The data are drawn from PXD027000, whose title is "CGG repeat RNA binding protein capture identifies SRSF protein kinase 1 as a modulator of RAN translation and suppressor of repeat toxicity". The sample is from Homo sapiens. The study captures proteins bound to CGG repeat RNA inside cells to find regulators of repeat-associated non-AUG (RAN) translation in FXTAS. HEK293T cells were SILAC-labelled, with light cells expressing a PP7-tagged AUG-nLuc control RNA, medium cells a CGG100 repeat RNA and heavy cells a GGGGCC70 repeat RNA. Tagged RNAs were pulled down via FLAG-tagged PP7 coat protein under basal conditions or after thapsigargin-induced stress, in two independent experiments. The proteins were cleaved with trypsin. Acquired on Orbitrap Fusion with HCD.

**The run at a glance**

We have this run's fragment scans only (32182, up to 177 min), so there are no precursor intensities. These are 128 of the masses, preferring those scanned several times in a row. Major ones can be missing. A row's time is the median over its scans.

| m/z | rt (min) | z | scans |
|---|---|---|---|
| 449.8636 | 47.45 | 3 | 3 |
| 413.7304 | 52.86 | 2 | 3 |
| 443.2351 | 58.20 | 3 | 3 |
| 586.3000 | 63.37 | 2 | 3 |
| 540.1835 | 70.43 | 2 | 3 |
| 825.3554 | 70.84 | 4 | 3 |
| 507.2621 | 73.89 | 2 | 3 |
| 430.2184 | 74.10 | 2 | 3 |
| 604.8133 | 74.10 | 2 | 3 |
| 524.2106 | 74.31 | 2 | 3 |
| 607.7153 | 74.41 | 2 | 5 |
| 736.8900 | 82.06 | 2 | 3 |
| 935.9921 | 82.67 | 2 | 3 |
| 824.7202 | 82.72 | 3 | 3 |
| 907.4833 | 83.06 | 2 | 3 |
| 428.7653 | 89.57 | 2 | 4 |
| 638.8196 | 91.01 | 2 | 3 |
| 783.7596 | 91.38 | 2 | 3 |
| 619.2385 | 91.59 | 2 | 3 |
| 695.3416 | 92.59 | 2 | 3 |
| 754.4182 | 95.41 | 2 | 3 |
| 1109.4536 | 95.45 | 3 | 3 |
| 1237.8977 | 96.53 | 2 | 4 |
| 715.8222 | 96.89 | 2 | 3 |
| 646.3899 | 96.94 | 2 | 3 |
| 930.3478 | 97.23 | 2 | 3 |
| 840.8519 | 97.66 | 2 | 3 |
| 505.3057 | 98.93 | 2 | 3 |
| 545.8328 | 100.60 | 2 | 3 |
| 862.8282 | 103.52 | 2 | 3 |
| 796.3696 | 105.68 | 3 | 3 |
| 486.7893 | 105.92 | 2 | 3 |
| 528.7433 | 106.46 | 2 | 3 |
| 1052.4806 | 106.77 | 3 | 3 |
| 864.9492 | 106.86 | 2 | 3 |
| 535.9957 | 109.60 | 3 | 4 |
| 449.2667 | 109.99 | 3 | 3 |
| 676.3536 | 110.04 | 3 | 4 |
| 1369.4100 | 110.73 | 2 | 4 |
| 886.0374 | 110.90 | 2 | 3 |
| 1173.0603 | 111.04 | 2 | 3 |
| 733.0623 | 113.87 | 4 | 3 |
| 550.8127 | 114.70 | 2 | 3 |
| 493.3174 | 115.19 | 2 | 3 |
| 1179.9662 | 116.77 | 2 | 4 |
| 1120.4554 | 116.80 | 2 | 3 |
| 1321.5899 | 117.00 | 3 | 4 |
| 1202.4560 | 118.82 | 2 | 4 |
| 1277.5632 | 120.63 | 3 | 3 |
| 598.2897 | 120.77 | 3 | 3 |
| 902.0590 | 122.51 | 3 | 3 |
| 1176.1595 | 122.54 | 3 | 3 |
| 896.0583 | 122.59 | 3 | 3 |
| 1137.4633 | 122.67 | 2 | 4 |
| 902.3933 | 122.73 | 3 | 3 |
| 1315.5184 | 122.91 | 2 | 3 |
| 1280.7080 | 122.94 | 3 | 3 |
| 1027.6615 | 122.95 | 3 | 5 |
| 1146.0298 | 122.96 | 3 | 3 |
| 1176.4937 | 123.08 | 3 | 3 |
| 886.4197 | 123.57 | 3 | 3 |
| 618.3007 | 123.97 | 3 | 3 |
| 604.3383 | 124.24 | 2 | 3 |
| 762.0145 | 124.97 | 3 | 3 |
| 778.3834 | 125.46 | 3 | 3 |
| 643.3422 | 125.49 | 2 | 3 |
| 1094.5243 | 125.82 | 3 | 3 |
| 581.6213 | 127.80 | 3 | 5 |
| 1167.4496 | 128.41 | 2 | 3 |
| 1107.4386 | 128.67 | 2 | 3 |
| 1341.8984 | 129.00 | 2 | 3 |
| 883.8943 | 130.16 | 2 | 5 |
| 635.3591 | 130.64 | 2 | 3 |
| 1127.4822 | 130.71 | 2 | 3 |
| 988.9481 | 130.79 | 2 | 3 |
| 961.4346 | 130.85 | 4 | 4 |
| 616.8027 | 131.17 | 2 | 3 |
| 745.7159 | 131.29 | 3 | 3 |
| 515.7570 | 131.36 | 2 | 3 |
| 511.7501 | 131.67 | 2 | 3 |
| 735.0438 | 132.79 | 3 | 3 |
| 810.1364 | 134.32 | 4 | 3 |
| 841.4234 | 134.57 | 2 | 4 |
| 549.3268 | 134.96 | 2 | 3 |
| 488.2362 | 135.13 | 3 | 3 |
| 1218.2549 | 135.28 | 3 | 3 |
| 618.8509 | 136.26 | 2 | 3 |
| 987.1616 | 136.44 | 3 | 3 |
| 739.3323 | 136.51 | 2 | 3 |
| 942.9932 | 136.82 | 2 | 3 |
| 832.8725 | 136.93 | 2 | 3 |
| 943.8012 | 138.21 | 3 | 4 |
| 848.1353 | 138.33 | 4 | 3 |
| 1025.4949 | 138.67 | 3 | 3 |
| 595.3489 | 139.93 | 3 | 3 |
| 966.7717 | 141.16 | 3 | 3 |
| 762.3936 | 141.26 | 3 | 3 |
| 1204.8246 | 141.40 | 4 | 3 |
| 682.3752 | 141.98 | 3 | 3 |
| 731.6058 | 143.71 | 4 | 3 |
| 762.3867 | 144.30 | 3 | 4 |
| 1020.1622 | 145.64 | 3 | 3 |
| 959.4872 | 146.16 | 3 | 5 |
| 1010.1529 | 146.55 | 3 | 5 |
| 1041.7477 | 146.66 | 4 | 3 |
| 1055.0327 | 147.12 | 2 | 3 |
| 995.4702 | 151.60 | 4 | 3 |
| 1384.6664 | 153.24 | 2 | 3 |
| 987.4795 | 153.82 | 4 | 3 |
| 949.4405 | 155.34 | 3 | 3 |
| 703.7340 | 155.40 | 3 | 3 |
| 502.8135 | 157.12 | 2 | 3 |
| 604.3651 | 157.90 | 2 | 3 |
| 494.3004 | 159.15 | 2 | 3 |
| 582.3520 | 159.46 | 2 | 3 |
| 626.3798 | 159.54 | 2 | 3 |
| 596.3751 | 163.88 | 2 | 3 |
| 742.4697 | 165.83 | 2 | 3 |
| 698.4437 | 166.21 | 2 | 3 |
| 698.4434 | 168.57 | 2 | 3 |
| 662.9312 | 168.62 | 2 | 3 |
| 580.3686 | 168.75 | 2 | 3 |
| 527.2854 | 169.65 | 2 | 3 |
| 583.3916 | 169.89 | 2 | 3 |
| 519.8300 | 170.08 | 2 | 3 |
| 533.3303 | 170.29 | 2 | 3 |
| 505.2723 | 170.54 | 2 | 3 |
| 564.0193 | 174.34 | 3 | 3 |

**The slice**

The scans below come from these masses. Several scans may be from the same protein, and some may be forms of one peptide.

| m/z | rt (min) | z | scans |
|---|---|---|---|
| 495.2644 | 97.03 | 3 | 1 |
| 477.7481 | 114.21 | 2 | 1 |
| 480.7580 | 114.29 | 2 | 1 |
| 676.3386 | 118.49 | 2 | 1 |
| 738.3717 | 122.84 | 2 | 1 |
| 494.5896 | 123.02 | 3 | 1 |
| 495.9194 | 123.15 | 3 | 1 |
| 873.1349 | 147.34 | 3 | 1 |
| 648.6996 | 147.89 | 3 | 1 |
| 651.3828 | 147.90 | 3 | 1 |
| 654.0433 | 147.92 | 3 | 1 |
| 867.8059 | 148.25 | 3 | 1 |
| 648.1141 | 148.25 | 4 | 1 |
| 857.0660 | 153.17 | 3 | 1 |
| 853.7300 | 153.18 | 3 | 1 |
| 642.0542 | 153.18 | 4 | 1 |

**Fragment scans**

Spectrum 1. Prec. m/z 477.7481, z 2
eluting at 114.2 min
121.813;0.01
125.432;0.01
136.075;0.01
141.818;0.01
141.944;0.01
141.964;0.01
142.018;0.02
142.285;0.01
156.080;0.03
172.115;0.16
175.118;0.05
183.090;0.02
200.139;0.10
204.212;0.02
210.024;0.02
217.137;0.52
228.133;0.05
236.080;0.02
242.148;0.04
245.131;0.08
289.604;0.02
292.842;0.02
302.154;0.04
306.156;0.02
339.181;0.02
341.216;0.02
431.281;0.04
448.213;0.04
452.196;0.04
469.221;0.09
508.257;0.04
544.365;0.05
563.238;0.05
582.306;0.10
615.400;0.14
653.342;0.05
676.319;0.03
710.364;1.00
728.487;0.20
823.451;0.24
What it could be: {"MLGALYMR": 0.99}
From: Pre-mRNA-splicing factor 38A (PRPF38A, Q8NAV1)
Peak identities: 175.118 [y1], 306.156 [y2], 469.221 [y3], 582.306 [y4], 653.342 [y5], 710.364 [y6], 823.451 [y7], 245.131 [b2], 302.154 [b3], 452.196 [y3-17], 217.137 [a2], 242.148 [int LGA], 136.075 [immonium Y]

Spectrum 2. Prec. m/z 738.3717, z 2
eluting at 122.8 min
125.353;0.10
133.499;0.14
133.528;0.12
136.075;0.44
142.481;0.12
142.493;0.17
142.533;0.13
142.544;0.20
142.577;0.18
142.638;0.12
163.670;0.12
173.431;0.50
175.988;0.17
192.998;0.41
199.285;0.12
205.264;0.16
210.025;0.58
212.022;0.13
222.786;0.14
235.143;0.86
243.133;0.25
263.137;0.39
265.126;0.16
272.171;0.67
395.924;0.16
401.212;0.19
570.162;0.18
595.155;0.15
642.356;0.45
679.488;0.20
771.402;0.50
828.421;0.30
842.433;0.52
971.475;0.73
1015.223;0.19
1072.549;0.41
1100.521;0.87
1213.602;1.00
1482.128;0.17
What it could be: {"YVLEEAEQLEPR": 0.99}
From: Pre-mRNA-splicing factor 38A (PRPF38A, Q8NAV1)
Peak identities: 272.171 [y2], 401.212 [y3], 642.356 [y5], 771.402 [y6], 842.433 [y7], 971.475 [y8], 1100.521 [y9], 1213.602 [y10], 263.137 [b2], 235.143 [a2], 243.133 [int LE], 136.075 [immonium Y]

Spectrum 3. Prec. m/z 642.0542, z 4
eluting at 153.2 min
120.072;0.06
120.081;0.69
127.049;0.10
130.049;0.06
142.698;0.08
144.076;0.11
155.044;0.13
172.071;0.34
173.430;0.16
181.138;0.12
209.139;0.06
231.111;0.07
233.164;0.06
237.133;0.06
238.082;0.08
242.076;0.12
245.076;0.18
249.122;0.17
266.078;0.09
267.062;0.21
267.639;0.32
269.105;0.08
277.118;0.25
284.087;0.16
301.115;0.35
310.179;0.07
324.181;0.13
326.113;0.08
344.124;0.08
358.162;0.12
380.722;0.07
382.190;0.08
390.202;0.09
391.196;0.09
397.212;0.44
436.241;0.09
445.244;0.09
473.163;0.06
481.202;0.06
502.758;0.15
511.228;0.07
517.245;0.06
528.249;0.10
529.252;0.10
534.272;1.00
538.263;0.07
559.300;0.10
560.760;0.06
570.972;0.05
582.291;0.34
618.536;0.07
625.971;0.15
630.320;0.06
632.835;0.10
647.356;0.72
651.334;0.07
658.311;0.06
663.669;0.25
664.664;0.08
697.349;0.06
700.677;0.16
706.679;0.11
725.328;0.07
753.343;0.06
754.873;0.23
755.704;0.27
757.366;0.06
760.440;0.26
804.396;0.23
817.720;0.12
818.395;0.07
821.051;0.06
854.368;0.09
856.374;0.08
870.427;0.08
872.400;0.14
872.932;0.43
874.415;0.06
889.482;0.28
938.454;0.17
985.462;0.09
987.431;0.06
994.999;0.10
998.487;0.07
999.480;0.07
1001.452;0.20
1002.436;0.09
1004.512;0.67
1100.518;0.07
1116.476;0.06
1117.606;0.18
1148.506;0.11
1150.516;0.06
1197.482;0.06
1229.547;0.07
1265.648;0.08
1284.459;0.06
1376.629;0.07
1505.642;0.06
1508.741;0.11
What it could be: {"NGEFELMHVDEFIDELLHSER[Label:13C(6)]": 0.99}
From: Pre-mRNA-splicing factor 38A (PRPF38A, Q8NAV1)
Peak identities: 181.138 [y1], 310.179 [y2], 397.212 [y3], 534.272 [y4], 267.639 [y4(2+)], 647.356 [y5], 324.181 [y5(2+)], 760.440 [y6], 380.722 [y6(2+)], 889.482 [y7], 445.244 [y7(2+)], 1004.512 [y8], 502.758 [y8(2+)], 1117.606 [y9], 559.300 [y9(2+)], 632.835 [y10(2+)], 697.349 [y11(2+)], 1508.741 [y12], 754.873 [y12(2+)], 804.396 [y13(2+)], 872.932 [y14(2+)], 582.291 [y14(3+)], 938.454 [y15(2+)], 625.971 [y15(3+)], 994.999 [y16(2+)], 663.669 [y16(3+)], 706.679 [y17(3+)], 755.704 [y18(3+)], 817.720 [y20(3+)], 172.071 [b2], 301.115 [b3], 517.245 [y4-17], 436.241 [y7-18(2+)], 155.044 [b2-17], 284.087 [b3-17], 144.076 [a2], 209.139 [int HV-28], 237.133 [int HV], 245.076 [int DE], 249.122 [int EF-28], 269.105 [int MH], 277.118 [int EF], 358.162 [int IDE], 382.190 [int LMH], 390.202 [int FEL], 481.202 [int HVDE], 120.081 [immonium F]

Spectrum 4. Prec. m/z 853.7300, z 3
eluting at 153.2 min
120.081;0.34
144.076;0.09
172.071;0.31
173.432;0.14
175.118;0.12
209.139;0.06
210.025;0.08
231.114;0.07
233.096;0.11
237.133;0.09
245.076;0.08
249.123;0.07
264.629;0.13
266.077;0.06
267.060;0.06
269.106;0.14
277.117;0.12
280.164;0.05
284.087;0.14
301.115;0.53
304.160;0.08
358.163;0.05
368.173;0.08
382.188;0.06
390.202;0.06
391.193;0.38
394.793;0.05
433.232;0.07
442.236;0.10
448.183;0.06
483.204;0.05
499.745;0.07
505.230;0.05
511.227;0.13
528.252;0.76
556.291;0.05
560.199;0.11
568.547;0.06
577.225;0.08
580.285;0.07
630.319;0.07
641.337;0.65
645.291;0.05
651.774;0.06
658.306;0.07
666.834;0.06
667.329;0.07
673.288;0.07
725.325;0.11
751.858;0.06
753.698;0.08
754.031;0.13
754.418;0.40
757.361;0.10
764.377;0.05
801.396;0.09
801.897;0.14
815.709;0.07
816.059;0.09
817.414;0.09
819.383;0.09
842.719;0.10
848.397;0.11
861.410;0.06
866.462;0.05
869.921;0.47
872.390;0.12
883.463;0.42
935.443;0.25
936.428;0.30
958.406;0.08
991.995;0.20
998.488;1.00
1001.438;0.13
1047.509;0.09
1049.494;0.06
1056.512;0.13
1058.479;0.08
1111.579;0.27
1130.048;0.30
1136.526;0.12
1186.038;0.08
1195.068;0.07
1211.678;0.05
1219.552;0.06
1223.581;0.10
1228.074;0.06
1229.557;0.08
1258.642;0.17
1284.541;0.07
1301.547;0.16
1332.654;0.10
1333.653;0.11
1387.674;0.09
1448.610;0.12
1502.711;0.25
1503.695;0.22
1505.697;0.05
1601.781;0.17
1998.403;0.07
Against scan 3, the neutral mass is about 6.02 Da lighter. Shared peaks include scan 3's b2 and b3. Shifted by that mass, divided by the ion's charge: scan 3's y1 to 175.118, y2 to 304.160, y3 to 391.193, y4 to 528.252, y4(2+) to 264.629.
What it could be: {"NGEFELMHVDEFIDELLHSER": 0.99}
From: Pre-mRNA-splicing factor 38A (PRPF38A, Q8NAV1)
Peak identities: 175.118 [y1], 304.160 [y2], 391.193 [y3], 528.252 [y4], 264.629 [y4(2+)], 641.337 [y5], 754.418 [y6], 883.463 [y7], 442.236 [y7(2+)], 998.488 [y8], 499.745 [y8(2+)], 1111.579 [y9], 556.291 [y9(2+)], 1258.642 [y10], 1387.674 [y11], 1502.711 [y12], 751.858 [y12(2+)], 1601.781 [y13], 801.396 [y13(2+)], 869.921 [y14(2+)], 935.443 [y15(2+)], 991.995 [y16(2+)], 1056.512 [y17(2+)], 1130.048 [y18(2+)], 753.698 [y18(3+)], 172.071 [b2], 301.115 [b3], 448.183 [b4], 577.225 [b5], 958.406 [b8], 1301.547 [b11], 1448.610 [b12], 511.227 [y4-17], 433.232 [y7-18(2+)], 861.410 [y14-17(2+)], 1047.509 [y17-18(2+)], 1186.038 [y19-17(2+)], 284.087 [b3-17], 560.199 [b5-17], 673.288 [b6-17], 144.076 [a2], 209.139 [int HV-28], 237.133 [int HV], 245.076 [int DE], 249.123 [int EF-28], 269.106 [int MH], 277.117 [int EF], 358.163 [int IDE], 368.173 [int MHV], 382.188 [int LMH], 390.202 [int FEL], 483.204 [int MHVD], 505.230 [int DEFI], 120.081 [immonium F], 754.031 [y18(3+) isotope], 801.897 [y13(2+) isotope]

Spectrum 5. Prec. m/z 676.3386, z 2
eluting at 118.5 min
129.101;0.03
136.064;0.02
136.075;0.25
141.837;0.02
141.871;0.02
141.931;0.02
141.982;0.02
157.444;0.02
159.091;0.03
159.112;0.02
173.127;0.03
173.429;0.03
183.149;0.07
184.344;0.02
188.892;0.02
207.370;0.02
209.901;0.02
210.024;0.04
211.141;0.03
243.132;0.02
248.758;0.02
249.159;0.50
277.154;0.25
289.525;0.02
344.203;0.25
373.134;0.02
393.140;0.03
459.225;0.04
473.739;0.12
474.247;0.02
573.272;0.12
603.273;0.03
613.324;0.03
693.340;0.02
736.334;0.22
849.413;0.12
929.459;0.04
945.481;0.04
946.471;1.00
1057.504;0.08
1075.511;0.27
What it could be: {"YLEPLYNDYR[Label:13C(6)]": 0.90}
From: Pre-mRNA-splicing factor 38A (PRPF38A, Q8NAV1)
Peak identities: 344.203 [y2], 459.225 [y3], 573.272 [y4], 736.334 [y5], 849.413 [y6], 946.471 [y7], 473.739 [y7(2+)], 1075.511 [y8], 277.154 [b2], 1057.504 [y8-18], 249.159 [a2], 243.132 [int LE], 393.140 [int YND], 603.273 [int PLYND], 136.075 [immonium Y]

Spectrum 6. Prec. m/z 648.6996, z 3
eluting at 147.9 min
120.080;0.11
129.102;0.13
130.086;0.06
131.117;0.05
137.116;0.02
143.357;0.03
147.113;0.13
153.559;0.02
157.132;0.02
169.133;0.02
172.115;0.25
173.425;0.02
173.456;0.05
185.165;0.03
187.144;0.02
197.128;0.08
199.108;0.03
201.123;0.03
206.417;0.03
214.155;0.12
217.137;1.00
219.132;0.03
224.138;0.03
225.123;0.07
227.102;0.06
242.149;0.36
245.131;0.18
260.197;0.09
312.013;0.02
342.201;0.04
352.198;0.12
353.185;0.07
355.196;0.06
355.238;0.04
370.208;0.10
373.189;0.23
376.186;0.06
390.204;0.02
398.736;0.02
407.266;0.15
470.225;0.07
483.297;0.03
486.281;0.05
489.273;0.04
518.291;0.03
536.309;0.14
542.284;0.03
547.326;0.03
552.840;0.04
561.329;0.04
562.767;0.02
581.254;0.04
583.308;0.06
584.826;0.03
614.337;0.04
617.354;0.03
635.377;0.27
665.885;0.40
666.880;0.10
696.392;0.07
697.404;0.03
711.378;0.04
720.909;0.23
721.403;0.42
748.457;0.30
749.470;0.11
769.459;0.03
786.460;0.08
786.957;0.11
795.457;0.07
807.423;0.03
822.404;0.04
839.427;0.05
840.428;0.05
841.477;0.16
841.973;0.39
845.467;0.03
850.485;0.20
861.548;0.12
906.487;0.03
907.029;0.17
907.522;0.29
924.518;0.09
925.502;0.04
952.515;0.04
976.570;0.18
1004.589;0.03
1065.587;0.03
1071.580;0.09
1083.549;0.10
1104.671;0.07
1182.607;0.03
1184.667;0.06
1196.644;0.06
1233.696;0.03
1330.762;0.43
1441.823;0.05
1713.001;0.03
What it could be: {"MLQIQPEKDIIVEFIK": 0.99}
From: Pre-mRNA-splicing factor 38A (PRPF38A, Q8NAV1)
Peak identities: 147.113 [y1], 260.197 [y2], 407.266 [y3], 536.309 [y4], 635.377 [y5], 748.457 [y6], 861.548 [y7], 976.570 [y8], 1104.671 [y9], 552.840 [y9(2+)], 1233.696 [y10], 617.354 [y10(2+)], 1330.762 [y11], 665.885 [y11(2+)], 786.460 [y13(2+)], 850.485 [y14(2+)], 907.029 [y15(2+)], 245.131 [b2], 373.189 [b3], 486.281 [b4], 614.337 [b5], 711.378 [b6], 840.428 [b7], 1083.549 [b9], 542.284 [b9(2+)], 1196.644 [b10], 129.102 [y1-18], 130.086 [y1-17], 518.291 [y4-18], 720.909 [y12-18(2+)], 721.403 [y12-17(2+)], 841.477 [y14-18(2+)], 841.973 [y14-17(2+)], 822.404 [b7-18], 696.392 [b12-17(2+)], 217.137 [a2], 199.108 [int PE-28], 214.155 [int LQ-28], 227.102 [int PE], 242.149 [int LQ], 342.201 [int DII], 355.196 [int PEK], 370.208 [int QIQ], 376.186 [int VEF], 390.204 [int EFI], 470.225 [int PEKD], 483.297 [int LQIQ], 489.273 [int IVEF], 583.308 [int PEKDI], 120.080 [immonium F], 786.957 [y13(2+) isotope]

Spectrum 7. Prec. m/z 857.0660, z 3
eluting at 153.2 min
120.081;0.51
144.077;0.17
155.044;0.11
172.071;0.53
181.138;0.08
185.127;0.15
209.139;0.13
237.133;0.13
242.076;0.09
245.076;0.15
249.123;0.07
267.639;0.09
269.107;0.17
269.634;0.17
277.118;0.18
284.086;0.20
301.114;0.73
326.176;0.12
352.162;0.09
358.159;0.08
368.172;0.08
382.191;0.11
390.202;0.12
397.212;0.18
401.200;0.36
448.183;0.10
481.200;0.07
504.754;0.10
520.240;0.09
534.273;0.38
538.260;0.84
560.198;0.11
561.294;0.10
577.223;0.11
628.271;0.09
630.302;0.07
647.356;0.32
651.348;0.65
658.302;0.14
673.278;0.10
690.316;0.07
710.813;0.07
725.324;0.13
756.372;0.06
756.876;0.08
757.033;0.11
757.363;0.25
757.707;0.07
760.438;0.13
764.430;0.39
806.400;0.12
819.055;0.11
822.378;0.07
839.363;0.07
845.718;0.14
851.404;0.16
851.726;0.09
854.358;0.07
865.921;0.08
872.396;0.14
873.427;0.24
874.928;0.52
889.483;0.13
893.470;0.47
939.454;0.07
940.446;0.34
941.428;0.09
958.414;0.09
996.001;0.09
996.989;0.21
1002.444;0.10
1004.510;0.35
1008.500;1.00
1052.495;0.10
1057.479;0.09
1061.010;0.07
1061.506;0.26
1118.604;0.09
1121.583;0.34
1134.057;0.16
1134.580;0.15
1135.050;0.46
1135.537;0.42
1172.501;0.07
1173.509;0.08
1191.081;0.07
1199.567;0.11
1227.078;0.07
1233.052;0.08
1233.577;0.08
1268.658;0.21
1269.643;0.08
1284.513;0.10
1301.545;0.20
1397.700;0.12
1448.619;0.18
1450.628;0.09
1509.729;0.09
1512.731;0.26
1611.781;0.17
Compared with scan 4, this peptide measures about 10.01 Da heavier. The peaks in common include scan 4's b2, b3, b4, b5, b8, b11 and b12. Moved by the same mass, divided by the ion's charge: that scan's y1 to 185.127, y3 to 401.200, y4 to 538.260, y4(2+) to 269.634, y5 to 651.348.
What it could be: {"NGEFELMHVDEFIDELLHSER[Label:13C(6)15N(4)]": 0.99}
From: Pre-mRNA-splicing factor 38A (PRPF38A, Q8NAV1)
Peak identities: 185.127 [y1], 401.200 [y3], 538.260 [y4], 269.634 [y4(2+)], 651.348 [y5], 326.176 [y5(2+)], 764.430 [y6], 893.470 [y7], 1008.500 [y8], 504.754 [y8(2+)], 1121.583 [y9], 561.294 [y9(2+)], 1268.658 [y10], 1397.700 [y11], 1512.731 [y12], 756.876 [y12(2+)], 1611.781 [y13], 806.400 [y13(2+)], 874.928 [y14(2+)], 940.446 [y15(2+)], 996.989 [y16(2+)], 1061.506 [y17(2+)], 1135.050 [y18(2+)], 757.033 [y18(3+)], 1199.567 [y19(2+)], 819.055 [y20(3+)], 172.071 [b2], 301.114 [b3], 448.183 [b4], 577.223 [b5], 690.316 [b6], 958.414 [b8], 1057.479 [b9], 1172.501 [b10], 1301.545 [b11], 1448.619 [b12], 865.921 [y14-18(2+)], 1052.495 [y17-18(2+)], 155.044 [b2-17], 284.086 [b3-17], 560.198 [b5-17], 673.278 [b6-17], 1284.513 [b11-17], 144.077 [a2], 851.404 [p-17(3+)], 209.139 [int HV-28], 237.133 [int HV], 245.076 [int DE], 249.123 [int EF-28], 269.107 [int MH], 277.118 [int EF], 352.162 [int HVD], 358.159 [int IDE], 382.191 [int LMH], 390.202 [int FEL], 120.081 [immonium F], 757.363 [y18(3+) isotope], 1173.509 [b10 isotope]

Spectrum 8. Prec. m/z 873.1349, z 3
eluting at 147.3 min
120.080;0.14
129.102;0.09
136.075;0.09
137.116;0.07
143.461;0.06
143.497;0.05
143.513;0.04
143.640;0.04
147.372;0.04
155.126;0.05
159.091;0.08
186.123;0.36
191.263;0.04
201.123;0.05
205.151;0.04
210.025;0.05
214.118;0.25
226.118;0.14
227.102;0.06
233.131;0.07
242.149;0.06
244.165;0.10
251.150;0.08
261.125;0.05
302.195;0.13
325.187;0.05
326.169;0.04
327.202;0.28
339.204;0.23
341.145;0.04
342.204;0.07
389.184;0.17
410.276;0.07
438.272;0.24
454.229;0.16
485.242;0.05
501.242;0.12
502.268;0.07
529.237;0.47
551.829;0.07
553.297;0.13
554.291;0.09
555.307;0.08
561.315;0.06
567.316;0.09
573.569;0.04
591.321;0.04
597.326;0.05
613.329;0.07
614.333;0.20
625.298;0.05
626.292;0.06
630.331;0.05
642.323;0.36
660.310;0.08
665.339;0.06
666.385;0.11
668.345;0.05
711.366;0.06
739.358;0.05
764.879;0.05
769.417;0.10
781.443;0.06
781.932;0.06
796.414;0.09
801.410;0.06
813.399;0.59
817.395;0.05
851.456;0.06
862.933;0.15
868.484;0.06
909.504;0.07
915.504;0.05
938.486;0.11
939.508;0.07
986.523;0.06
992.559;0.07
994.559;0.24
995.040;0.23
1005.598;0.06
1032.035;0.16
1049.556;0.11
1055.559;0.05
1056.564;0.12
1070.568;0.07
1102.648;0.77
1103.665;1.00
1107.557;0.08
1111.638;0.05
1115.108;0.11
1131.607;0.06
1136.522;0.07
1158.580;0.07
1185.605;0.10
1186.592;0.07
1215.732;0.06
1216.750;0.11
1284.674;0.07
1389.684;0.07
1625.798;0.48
What it could be: {"M[Oxidation]LQIQPEK[Label:13C(6)15N(2)]DIIVEFIK[Label:13C(6)15N(2)]NEDFK[Label:13C(6)15N(2)]": 0.99}
From: Pre-mRNA-splicing factor 38A (PRPF38A, Q8NAV1)
Peak identities: 155.126 [y1], 302.195 [y2], 660.310 [y5], 796.414 [y6], 909.504 [y7], 1056.564 [y8], 1185.605 [y9], 1284.674 [y10], 994.559 [y16(2+)], 1115.108 [y18(2+)], 261.125 [b2], 389.184 [b3], 502.268 [b4], 630.331 [b5], 1107.557 [b9], 554.291 [b9(2+)], 137.116 [y1-18], 529.237 [y4-17], 1049.556 [y17-18(2+)], 325.187 [b3-64], 438.272 [b4-64], 485.242 [b4-17], 233.131 [a2], 120.080 [immonium F]

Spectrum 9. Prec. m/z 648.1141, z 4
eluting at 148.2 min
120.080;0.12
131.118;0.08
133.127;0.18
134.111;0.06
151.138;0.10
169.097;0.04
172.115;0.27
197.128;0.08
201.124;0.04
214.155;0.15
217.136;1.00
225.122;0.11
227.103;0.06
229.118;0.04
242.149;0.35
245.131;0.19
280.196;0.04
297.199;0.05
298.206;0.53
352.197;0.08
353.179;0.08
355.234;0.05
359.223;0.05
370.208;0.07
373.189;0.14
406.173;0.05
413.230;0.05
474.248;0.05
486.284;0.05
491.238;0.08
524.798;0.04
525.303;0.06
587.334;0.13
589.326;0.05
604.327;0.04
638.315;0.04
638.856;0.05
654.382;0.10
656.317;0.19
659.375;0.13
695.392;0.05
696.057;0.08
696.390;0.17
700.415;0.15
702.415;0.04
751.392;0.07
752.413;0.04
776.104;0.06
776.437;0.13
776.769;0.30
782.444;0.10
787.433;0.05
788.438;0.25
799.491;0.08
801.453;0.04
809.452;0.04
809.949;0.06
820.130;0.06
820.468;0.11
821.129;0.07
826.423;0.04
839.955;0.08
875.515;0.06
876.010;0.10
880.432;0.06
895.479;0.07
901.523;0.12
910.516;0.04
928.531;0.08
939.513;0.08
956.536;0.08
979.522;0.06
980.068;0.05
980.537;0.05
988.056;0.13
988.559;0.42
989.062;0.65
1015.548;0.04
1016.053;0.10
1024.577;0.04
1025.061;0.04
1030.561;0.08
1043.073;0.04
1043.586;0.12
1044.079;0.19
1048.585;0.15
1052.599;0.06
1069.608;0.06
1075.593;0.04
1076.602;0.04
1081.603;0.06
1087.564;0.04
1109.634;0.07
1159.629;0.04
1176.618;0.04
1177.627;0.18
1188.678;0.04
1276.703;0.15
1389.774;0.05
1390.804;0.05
Compared with scan 6, this peptide measures about 645.35 Da heavier. The peaks in common include that scan's b2 and b3. Moved by the same mass, divided by the ion's charge: scan 6's y9(2+) to 875.515 (y14(2+) here), y11(2+) to 988.559 (y16(2+) here).
What it could be: {"MLQIQPEK[Label:2H(4)]DIIVEFIK[Label:2H(4)]NEDFK[Label:2H(4)]": 0.99}
From: Pre-mRNA-splicing factor 38A (PRPF38A, Q8NAV1)
Peak identities: 151.138 [y1], 298.206 [y2], 413.230 [y3], 656.317 [y5], 788.438 [y6], 901.523 [y7], 1048.585 [y8], 524.798 [y8(2+)], 1177.627 [y9], 589.326 [y9(2+)], 1276.703 [y10], 638.856 [y10(2+)], 1389.774 [y11], 695.392 [y11(2+)], 809.452 [y13(2+)], 875.515 [y14(2+)], 988.559 [y16(2+)], 659.375 [y16(3+)], 1052.599 [y17(2+)], 782.444 [y19(3+)], 820.130 [y20(3+)], 245.131 [b2], 373.189 [b3], 1087.564 [b9], 1024.577 [b17(2+)], 133.127 [y1-18], 134.111 [y1-17], 280.196 [y2-18], 638.315 [y5-18], 1030.561 [y8-18], 1159.629 [y9-18], 1043.586 [y17-18(2+)], 1044.079 [y17-17(2+)], 217.136 [a2], 201.124 [int DI-28], 214.155 [int LQ-28], 227.103 [int PE], 229.118 [int DI], 242.149 [int LQ], 355.234 [int LQI], 359.223 [int PEK[Label:2H(4)]], 370.208 [int QIQ], 474.248 [int PEK[Label:2H(4)]D], 491.238 [int K[Label:2H(4)]NED], 587.334 [int PEK[Label:2H(4)]DI], 700.415 [int PEK[Label:2H(4)]DII], 120.080 [immonium F], 809.949 [y13(2+) isotope], 820.468 [y20(3+) isotope], 876.010 [y14(2+) isotope], 989.062 [y16(2+) isotope]

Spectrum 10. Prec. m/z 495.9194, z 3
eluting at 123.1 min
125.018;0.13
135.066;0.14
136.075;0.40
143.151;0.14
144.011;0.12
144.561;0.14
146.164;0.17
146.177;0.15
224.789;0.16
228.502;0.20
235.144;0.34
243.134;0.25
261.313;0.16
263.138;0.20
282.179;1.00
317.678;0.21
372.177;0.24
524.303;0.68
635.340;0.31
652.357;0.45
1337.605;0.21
Against scan 2, this peptide measures about 10.01 Da heavier. The peaks in common include scan 2's b2. Shifted by that mass: that scan's y2 to 282.179, y5 to 652.357.
What it could be: {"YVLEEAEQLEPR[Label:13C(6)15N(4)]": 0.85}
From: Pre-mRNA-splicing factor 38A (PRPF38A, Q8NAV1)
Peak identities: 282.179 [y2], 524.303 [y4], 652.357 [y5], 263.138 [b2], 635.340 [y5-17], 317.678 [y5-18(2+)], 235.144 [a2], 243.134 [int LE], 372.177 [int LEE], 136.075 [immonium Y]

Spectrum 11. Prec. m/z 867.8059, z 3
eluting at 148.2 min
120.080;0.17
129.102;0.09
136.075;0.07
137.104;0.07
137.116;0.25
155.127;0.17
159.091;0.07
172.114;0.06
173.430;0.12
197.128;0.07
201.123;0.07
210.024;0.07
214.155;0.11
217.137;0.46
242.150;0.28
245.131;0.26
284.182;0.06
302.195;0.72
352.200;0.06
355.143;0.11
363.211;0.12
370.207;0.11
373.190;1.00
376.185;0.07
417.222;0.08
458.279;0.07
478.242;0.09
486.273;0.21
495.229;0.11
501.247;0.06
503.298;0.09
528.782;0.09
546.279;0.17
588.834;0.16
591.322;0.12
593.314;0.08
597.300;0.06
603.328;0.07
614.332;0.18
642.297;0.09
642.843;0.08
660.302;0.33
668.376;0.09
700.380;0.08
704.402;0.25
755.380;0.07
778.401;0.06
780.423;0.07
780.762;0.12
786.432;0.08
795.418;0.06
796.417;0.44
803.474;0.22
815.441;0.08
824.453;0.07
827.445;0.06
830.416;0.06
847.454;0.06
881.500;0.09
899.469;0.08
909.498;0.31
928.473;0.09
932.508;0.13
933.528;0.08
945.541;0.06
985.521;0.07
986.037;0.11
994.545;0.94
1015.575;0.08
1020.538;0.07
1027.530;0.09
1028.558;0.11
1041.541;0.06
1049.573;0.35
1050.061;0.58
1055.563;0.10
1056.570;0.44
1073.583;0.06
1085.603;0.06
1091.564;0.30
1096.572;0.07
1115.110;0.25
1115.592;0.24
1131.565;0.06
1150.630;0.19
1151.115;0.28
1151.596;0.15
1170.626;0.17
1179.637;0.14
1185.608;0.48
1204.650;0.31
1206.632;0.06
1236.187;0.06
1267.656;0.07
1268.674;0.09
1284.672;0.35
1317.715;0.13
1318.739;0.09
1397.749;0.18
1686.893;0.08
Compared with scan 8, this peptide measures about 15.99 Da lighter. Recurring here: that scan's y5, y6, y7, y8, y9, y10, y16(2+) and y18(2+). Shifted by that mass: that scan's b2 to 245.131, b3 to 373.190, b4 to 486.273, b5 to 614.332, b9 to 1091.564.
What it could be: {"MLQIQPEK[Label:13C(6)15N(2)]DIIVEFIK[Label:13C(6)15N(2)]NEDFK[Label:13C(6)15N(2)]": 0.99}
From: Pre-mRNA-splicing factor 38A (PRPF38A, Q8NAV1)
Peak identities: 155.127 [y1], 302.195 [y2], 417.222 [y3], 660.302 [y5], 796.417 [y6], 909.498 [y7], 1056.570 [y8], 528.782 [y8(2+)], 1185.608 [y9], 593.314 [y9(2+)], 1284.672 [y10], 642.843 [y10(2+)], 1397.749 [y11], 881.500 [y14(2+)], 994.545 [y16(2+)], 1115.110 [y18(2+)], 786.432 [y19(3+)], 245.131 [b2], 373.190 [b3], 486.273 [b4], 614.332 [b5], 1091.564 [b9], 546.279 [b9(2+)], 1204.650 [b10], 1317.715 [b11], 1028.558 [b17(2+)], 1150.630 [b19(2+)], 137.116 [y1-18], 284.182 [y2-18], 642.297 [y5-18], 778.401 [y6-18], 1267.656 [y10-17], 985.521 [y16-18(2+)], 986.037 [y16-17(2+)], 1049.573 [y17-18(2+)], 1050.061 [y17-17(2+)], 1170.626 [y19-17(2+)], 597.300 [b5-17], 700.380 [b12-17(2+)], 217.137 [a2], 458.279 [a4], 214.155 [int LQ-28], 242.150 [int LQ], 363.211 [int PEK[Label:13C(6)15N(2)]], 370.207 [int QIQ], 376.185 [int VEF], 478.242 [int PEK[Label:13C(6)15N(2)]D], 495.229 [int K[Label:13C(6)15N(2)]NED], 591.322 [int PEK[Label:13C(6)15N(2)]DI], 704.402 [int PEK[Label:13C(6)15N(2)]DII], 120.080 [immonium F]

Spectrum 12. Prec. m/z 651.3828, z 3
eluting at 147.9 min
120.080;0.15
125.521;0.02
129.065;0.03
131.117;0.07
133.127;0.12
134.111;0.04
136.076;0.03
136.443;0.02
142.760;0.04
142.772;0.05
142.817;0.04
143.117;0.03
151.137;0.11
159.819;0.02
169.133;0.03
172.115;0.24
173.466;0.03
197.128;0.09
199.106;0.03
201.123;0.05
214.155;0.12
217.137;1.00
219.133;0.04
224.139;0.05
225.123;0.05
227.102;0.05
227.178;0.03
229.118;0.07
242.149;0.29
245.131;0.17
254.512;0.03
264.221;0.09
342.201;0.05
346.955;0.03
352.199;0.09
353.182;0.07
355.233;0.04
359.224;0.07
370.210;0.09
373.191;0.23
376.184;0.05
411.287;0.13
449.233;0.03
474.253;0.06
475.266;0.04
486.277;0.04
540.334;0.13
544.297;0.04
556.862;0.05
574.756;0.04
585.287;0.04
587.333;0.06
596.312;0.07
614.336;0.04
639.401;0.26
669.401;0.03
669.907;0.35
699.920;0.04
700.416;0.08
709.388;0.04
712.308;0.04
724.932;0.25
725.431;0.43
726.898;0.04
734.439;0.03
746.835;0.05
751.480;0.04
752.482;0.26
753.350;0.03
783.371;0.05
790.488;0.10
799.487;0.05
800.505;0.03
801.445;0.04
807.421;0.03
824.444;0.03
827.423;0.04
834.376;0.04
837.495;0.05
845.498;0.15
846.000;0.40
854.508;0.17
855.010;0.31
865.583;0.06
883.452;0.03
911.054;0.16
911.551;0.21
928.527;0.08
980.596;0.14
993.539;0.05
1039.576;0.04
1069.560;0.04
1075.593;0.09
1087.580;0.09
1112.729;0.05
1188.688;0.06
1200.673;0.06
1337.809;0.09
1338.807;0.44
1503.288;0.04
Against scan 6, this peptide measures about 8.05 Da heavier. The peaks in common include that scan's b2, b3, b4 and b5. Shifted by that mass, divided by the ion's charge: that scan's y9 to 1112.729, y9(2+) to 556.862, y11 to 1338.807, y11(2+) to 669.907, y13(2+) to 790.488.
What it could be: {"MLQIQPEK[Label:2H(4)]DIIVEFIK[Label:2H(4)]": 0.99}
From: Pre-mRNA-splicing factor 38A (PRPF38A, Q8NAV1)
Peak identities: 151.137 [y1], 264.221 [y2], 411.287 [y3], 540.334 [y4], 639.401 [y5], 752.482 [y6], 865.583 [y7], 980.596 [y8], 1112.729 [y9], 556.862 [y9(2+)], 1338.807 [y11], 669.907 [y11(2+)], 790.488 [y13(2+)], 854.508 [y14(2+)], 911.054 [y15(2+)], 245.131 [b2], 373.191 [b3], 486.277 [b4], 614.336 [b5], 1087.580 [b9], 544.297 [b9(2+)], 1200.673 [b10], 133.127 [y1-18], 134.111 [y1-17], 724.932 [y12-18(2+)], 725.431 [y12-17(2+)], 845.498 [y14-18(2+)], 846.000 [y14-17(2+)], 596.312 [b5-18], 1069.560 [b9-18], 217.137 [a2], 199.106 [int PE-28], 201.123 [int DI-28], 214.155 [int LQ-28], 227.102 [int PE], 229.118 [int DI], 242.149 [int LQ], 342.201 [int DII], 355.233 [int LQI], 359.224 [int PEK[Label:2H(4)]], 370.210 [int QIQ], 376.184 [int VEF], 474.253 [int PEK[Label:2H(4)]D], 587.333 [int PEK[Label:2H(4)]DI], 700.416 [int PEK[Label:2H(4)]DII], 120.080 [immonium F], 855.010 [y14(2+) isotope], 911.551 [y15(2+) isotope]

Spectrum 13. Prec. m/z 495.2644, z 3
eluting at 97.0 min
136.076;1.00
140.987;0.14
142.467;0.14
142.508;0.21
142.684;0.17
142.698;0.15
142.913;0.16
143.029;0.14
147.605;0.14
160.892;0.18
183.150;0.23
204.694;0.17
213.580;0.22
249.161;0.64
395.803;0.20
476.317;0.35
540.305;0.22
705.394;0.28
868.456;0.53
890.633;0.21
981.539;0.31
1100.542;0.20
Relative to scan 5, this peptide measures about 132.11 Da heavier. Shifted by that mass: that scan's y2 to 476.317 (y3 here), y4 to 705.394 (y5 here), y5 to 868.456 (y6 here), y6 to 981.539 (y7 here).
What it could be: {"YLEPLYNDYR[Label:13C(6)]K[Label:2H(4)]": 0.70}
From: Pre-mRNA-splicing factor 38A (PRPF38A, Q8NAV1), if the peptide is right
Peak identities: 476.317 [y3], 705.394 [y5], 868.456 [y6], 981.539 [y7], 249.161 [a2], 136.076 [immonium Y]

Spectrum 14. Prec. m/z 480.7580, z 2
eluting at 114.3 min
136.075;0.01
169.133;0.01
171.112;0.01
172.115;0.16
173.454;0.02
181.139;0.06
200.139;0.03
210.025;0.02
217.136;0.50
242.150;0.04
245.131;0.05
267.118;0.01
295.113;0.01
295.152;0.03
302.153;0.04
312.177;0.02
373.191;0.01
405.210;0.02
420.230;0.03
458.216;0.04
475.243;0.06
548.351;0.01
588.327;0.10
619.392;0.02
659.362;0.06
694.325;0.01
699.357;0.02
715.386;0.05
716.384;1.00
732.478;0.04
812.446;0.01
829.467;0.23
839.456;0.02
Relative to scan 1, this peptide measures about 6.02 Da heavier. The peaks in common include scan 1's b2 and b3. Moved by the same mass: scan 1's y1 to 181.139, y2 to 312.177, y3 to 475.243, y4 to 588.327, y5 to 659.362.
What it could be: {"MLGALYMR[Label:13C(6)]": 0.99}
From: Pre-mRNA-splicing factor 38A (PRPF38A, Q8NAV1)
Peak identities: 181.139 [y1], 312.177 [y2], 475.243 [y3], 588.327 [y4], 659.362 [y5], 716.384 [y6], 829.467 [y7], 245.131 [b2], 302.153 [b3], 373.191 [b4], 295.152 [y2-17], 458.216 [y3-17], 699.357 [y6-17], 812.446 [y7-17], 217.136 [a2], 171.112 [int LG], 242.150 [int LGA], 267.118 [int YM-28], 295.113 [int YM], 405.210 [int GALY], 136.075 [immonium Y]

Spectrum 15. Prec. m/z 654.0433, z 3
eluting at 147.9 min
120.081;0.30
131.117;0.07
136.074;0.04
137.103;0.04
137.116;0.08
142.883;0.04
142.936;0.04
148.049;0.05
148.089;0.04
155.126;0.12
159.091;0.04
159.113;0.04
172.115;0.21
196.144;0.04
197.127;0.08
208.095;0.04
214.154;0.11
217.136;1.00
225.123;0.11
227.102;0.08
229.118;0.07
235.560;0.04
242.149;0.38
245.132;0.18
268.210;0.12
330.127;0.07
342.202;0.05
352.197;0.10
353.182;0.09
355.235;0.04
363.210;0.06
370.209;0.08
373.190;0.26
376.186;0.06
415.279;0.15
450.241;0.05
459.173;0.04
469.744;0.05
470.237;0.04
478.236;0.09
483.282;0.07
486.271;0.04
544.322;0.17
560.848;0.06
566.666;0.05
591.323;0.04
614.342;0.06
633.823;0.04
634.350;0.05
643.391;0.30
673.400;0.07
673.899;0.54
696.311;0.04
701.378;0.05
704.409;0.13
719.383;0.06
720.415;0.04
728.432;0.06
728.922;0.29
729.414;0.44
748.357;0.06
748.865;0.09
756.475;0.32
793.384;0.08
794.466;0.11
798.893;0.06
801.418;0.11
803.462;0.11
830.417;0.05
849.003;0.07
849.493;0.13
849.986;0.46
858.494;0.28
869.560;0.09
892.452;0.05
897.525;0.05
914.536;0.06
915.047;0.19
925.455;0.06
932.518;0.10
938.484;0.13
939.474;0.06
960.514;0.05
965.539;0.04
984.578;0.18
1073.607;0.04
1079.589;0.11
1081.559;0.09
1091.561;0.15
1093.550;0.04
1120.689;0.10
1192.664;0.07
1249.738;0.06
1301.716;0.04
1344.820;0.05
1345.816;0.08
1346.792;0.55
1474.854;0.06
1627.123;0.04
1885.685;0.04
Against scan 6, this peptide measures about 16.03 Da heavier. Recurring here: scan 6's b2, b3, b4 and b5. Shifted by that mass, divided by the ion's charge: that scan's y9 to 1120.689, y9(2+) to 560.848, y10 to 1249.738, y11 to 1346.792, y11(2+) to 673.899.
What it could be: {"MLQIQPEK[Label:13C(6)15N(2)]DIIVEFIK[Label:13C(6)15N(2)]": 0.99}
From: Pre-mRNA-splicing factor 38A (PRPF38A, Q8NAV1)
Peak identities: 155.126 [y1], 268.210 [y2], 415.279 [y3], 544.322 [y4], 643.391 [y5], 756.475 [y6], 869.560 [y7], 984.578 [y8], 1120.689 [y9], 560.848 [y9(2+)], 1249.738 [y10], 1346.792 [y11], 673.899 [y11(2+)], 1474.854 [y12], 794.466 [y13(2+)], 858.494 [y14(2+)], 915.047 [y15(2+)], 245.132 [b2], 373.190 [b3], 486.271 [b4], 614.342 [b5], 1091.561 [b9], 137.116 [y1-18], 728.922 [y12-18(2+)], 729.414 [y12-17(2+)], 849.493 [y14-18(2+)], 849.986 [y14-17(2+)], 217.136 [a2], 214.154 [int LQ-28], 227.102 [int PE], 229.118 [int DI], 242.149 [int LQ], 342.202 [int DII], 355.235 [int LQI], 363.210 [int PEK[Label:13C(6)15N(2)]], 370.209 [int QIQ], 376.186 [int VEF], 478.236 [int PEK[Label:13C(6)15N(2)]D], 591.323 [int PEK[Label:13C(6)15N(2)]DI], 704.409 [int PEK[Label:13C(6)15N(2)]DII], 120.081 [immonium F]

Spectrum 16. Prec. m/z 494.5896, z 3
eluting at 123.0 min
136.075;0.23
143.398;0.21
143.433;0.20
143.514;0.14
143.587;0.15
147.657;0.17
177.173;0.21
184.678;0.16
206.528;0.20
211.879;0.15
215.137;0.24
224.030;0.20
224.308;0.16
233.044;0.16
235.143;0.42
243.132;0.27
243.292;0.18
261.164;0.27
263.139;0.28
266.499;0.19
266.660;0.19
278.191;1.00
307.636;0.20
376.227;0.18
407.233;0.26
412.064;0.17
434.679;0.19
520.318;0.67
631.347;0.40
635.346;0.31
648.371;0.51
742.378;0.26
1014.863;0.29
Relative to scan 2, this peptide measures about 6.02 Da heavier. The peaks in common include scan 2's b2. Moved by the same mass: that scan's y2 to 278.191, y3 to 407.233, y5 to 648.371.
What it could be: {"YVLEEAEQLEPR[Label:13C(6)]": 0.99}
From: Pre-mRNA-splicing factor 38A (PRPF38A, Q8NAV1)
Peak identities: 278.191 [y2], 407.233 [y3], 520.318 [y4], 648.371 [y5], 263.139 [b2], 376.227 [b3], 261.164 [y2-17], 631.347 [y5-17], 235.143 [a2], 215.137 [int LE-28], 243.132 [int LE], 136.075 [immonium Y]

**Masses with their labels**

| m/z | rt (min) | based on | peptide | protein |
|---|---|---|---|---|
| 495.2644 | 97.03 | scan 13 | YLEPLYNDYR[Label:13C(6)]K[Label:2H(4)] (uncertain) | PRPF38A, if the peptide is right |
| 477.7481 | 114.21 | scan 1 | MLGALYMR | PRPF38A |
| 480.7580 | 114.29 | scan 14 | MLGALYMR[Label:13C(6)] | PRPF38A |
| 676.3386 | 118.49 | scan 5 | YLEPLYNDYR[Label:13C(6)] | PRPF38A |
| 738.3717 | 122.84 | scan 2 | YVLEEAEQLEPR | PRPF38A |
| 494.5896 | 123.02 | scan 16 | YVLEEAEQLEPR[Label:13C(6)] | PRPF38A |
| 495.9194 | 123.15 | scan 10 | YVLEEAEQLEPR[Label:13C(6)15N(4)] | PRPF38A |
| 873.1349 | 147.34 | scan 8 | M[Oxidation]LQIQPEK[Label:13C(6)15N(2)]DIIVEFIK[Label:13C(6)15N(2)]NEDFK[Label:13C(6)15N(2)] | PRPF38A |
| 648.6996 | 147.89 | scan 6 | MLQIQPEKDIIVEFIK | PRPF38A |
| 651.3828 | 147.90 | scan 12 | MLQIQPEK[Label:2H(4)]DIIVEFIK[Label:2H(4)] | PRPF38A |
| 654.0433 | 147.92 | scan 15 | MLQIQPEK[Label:13C(6)15N(2)]DIIVEFIK[Label:13C(6)15N(2)] | PRPF38A |
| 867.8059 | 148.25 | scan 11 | MLQIQPEK[Label:13C(6)15N(2)]DIIVEFIK[Label:13C(6)15N(2)]NEDFK[Label:13C(6)15N(2)] | PRPF38A |
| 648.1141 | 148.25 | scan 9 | MLQIQPEK[Label:2H(4)]DIIVEFIK[Label:2H(4)]NEDFK[Label:2H(4)] | PRPF38A |
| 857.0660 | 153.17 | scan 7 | NGEFELMHVDEFIDELLHSER[Label:13C(6)15N(4)] | PRPF38A |
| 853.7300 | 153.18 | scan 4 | NGEFELMHVDEFIDELLHSER | PRPF38A |
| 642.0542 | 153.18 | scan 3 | NGEFELMHVDEFIDELLHSER[Label:13C(6)] | PRPF38A |

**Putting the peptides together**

- Scans 1, 2, 3, 4, 5, 6, 7, 8, 9, 10, 11, 12, 14, 15 and 16: 6 peptides of Pre-mRNA-splicing factor 38A (PRPF38A, Q8NAV1). These scans cover residues 77-97, 101-108, 119-128, 136-156 and 169-180 of its 312 residues. Scan 13 may belong here too.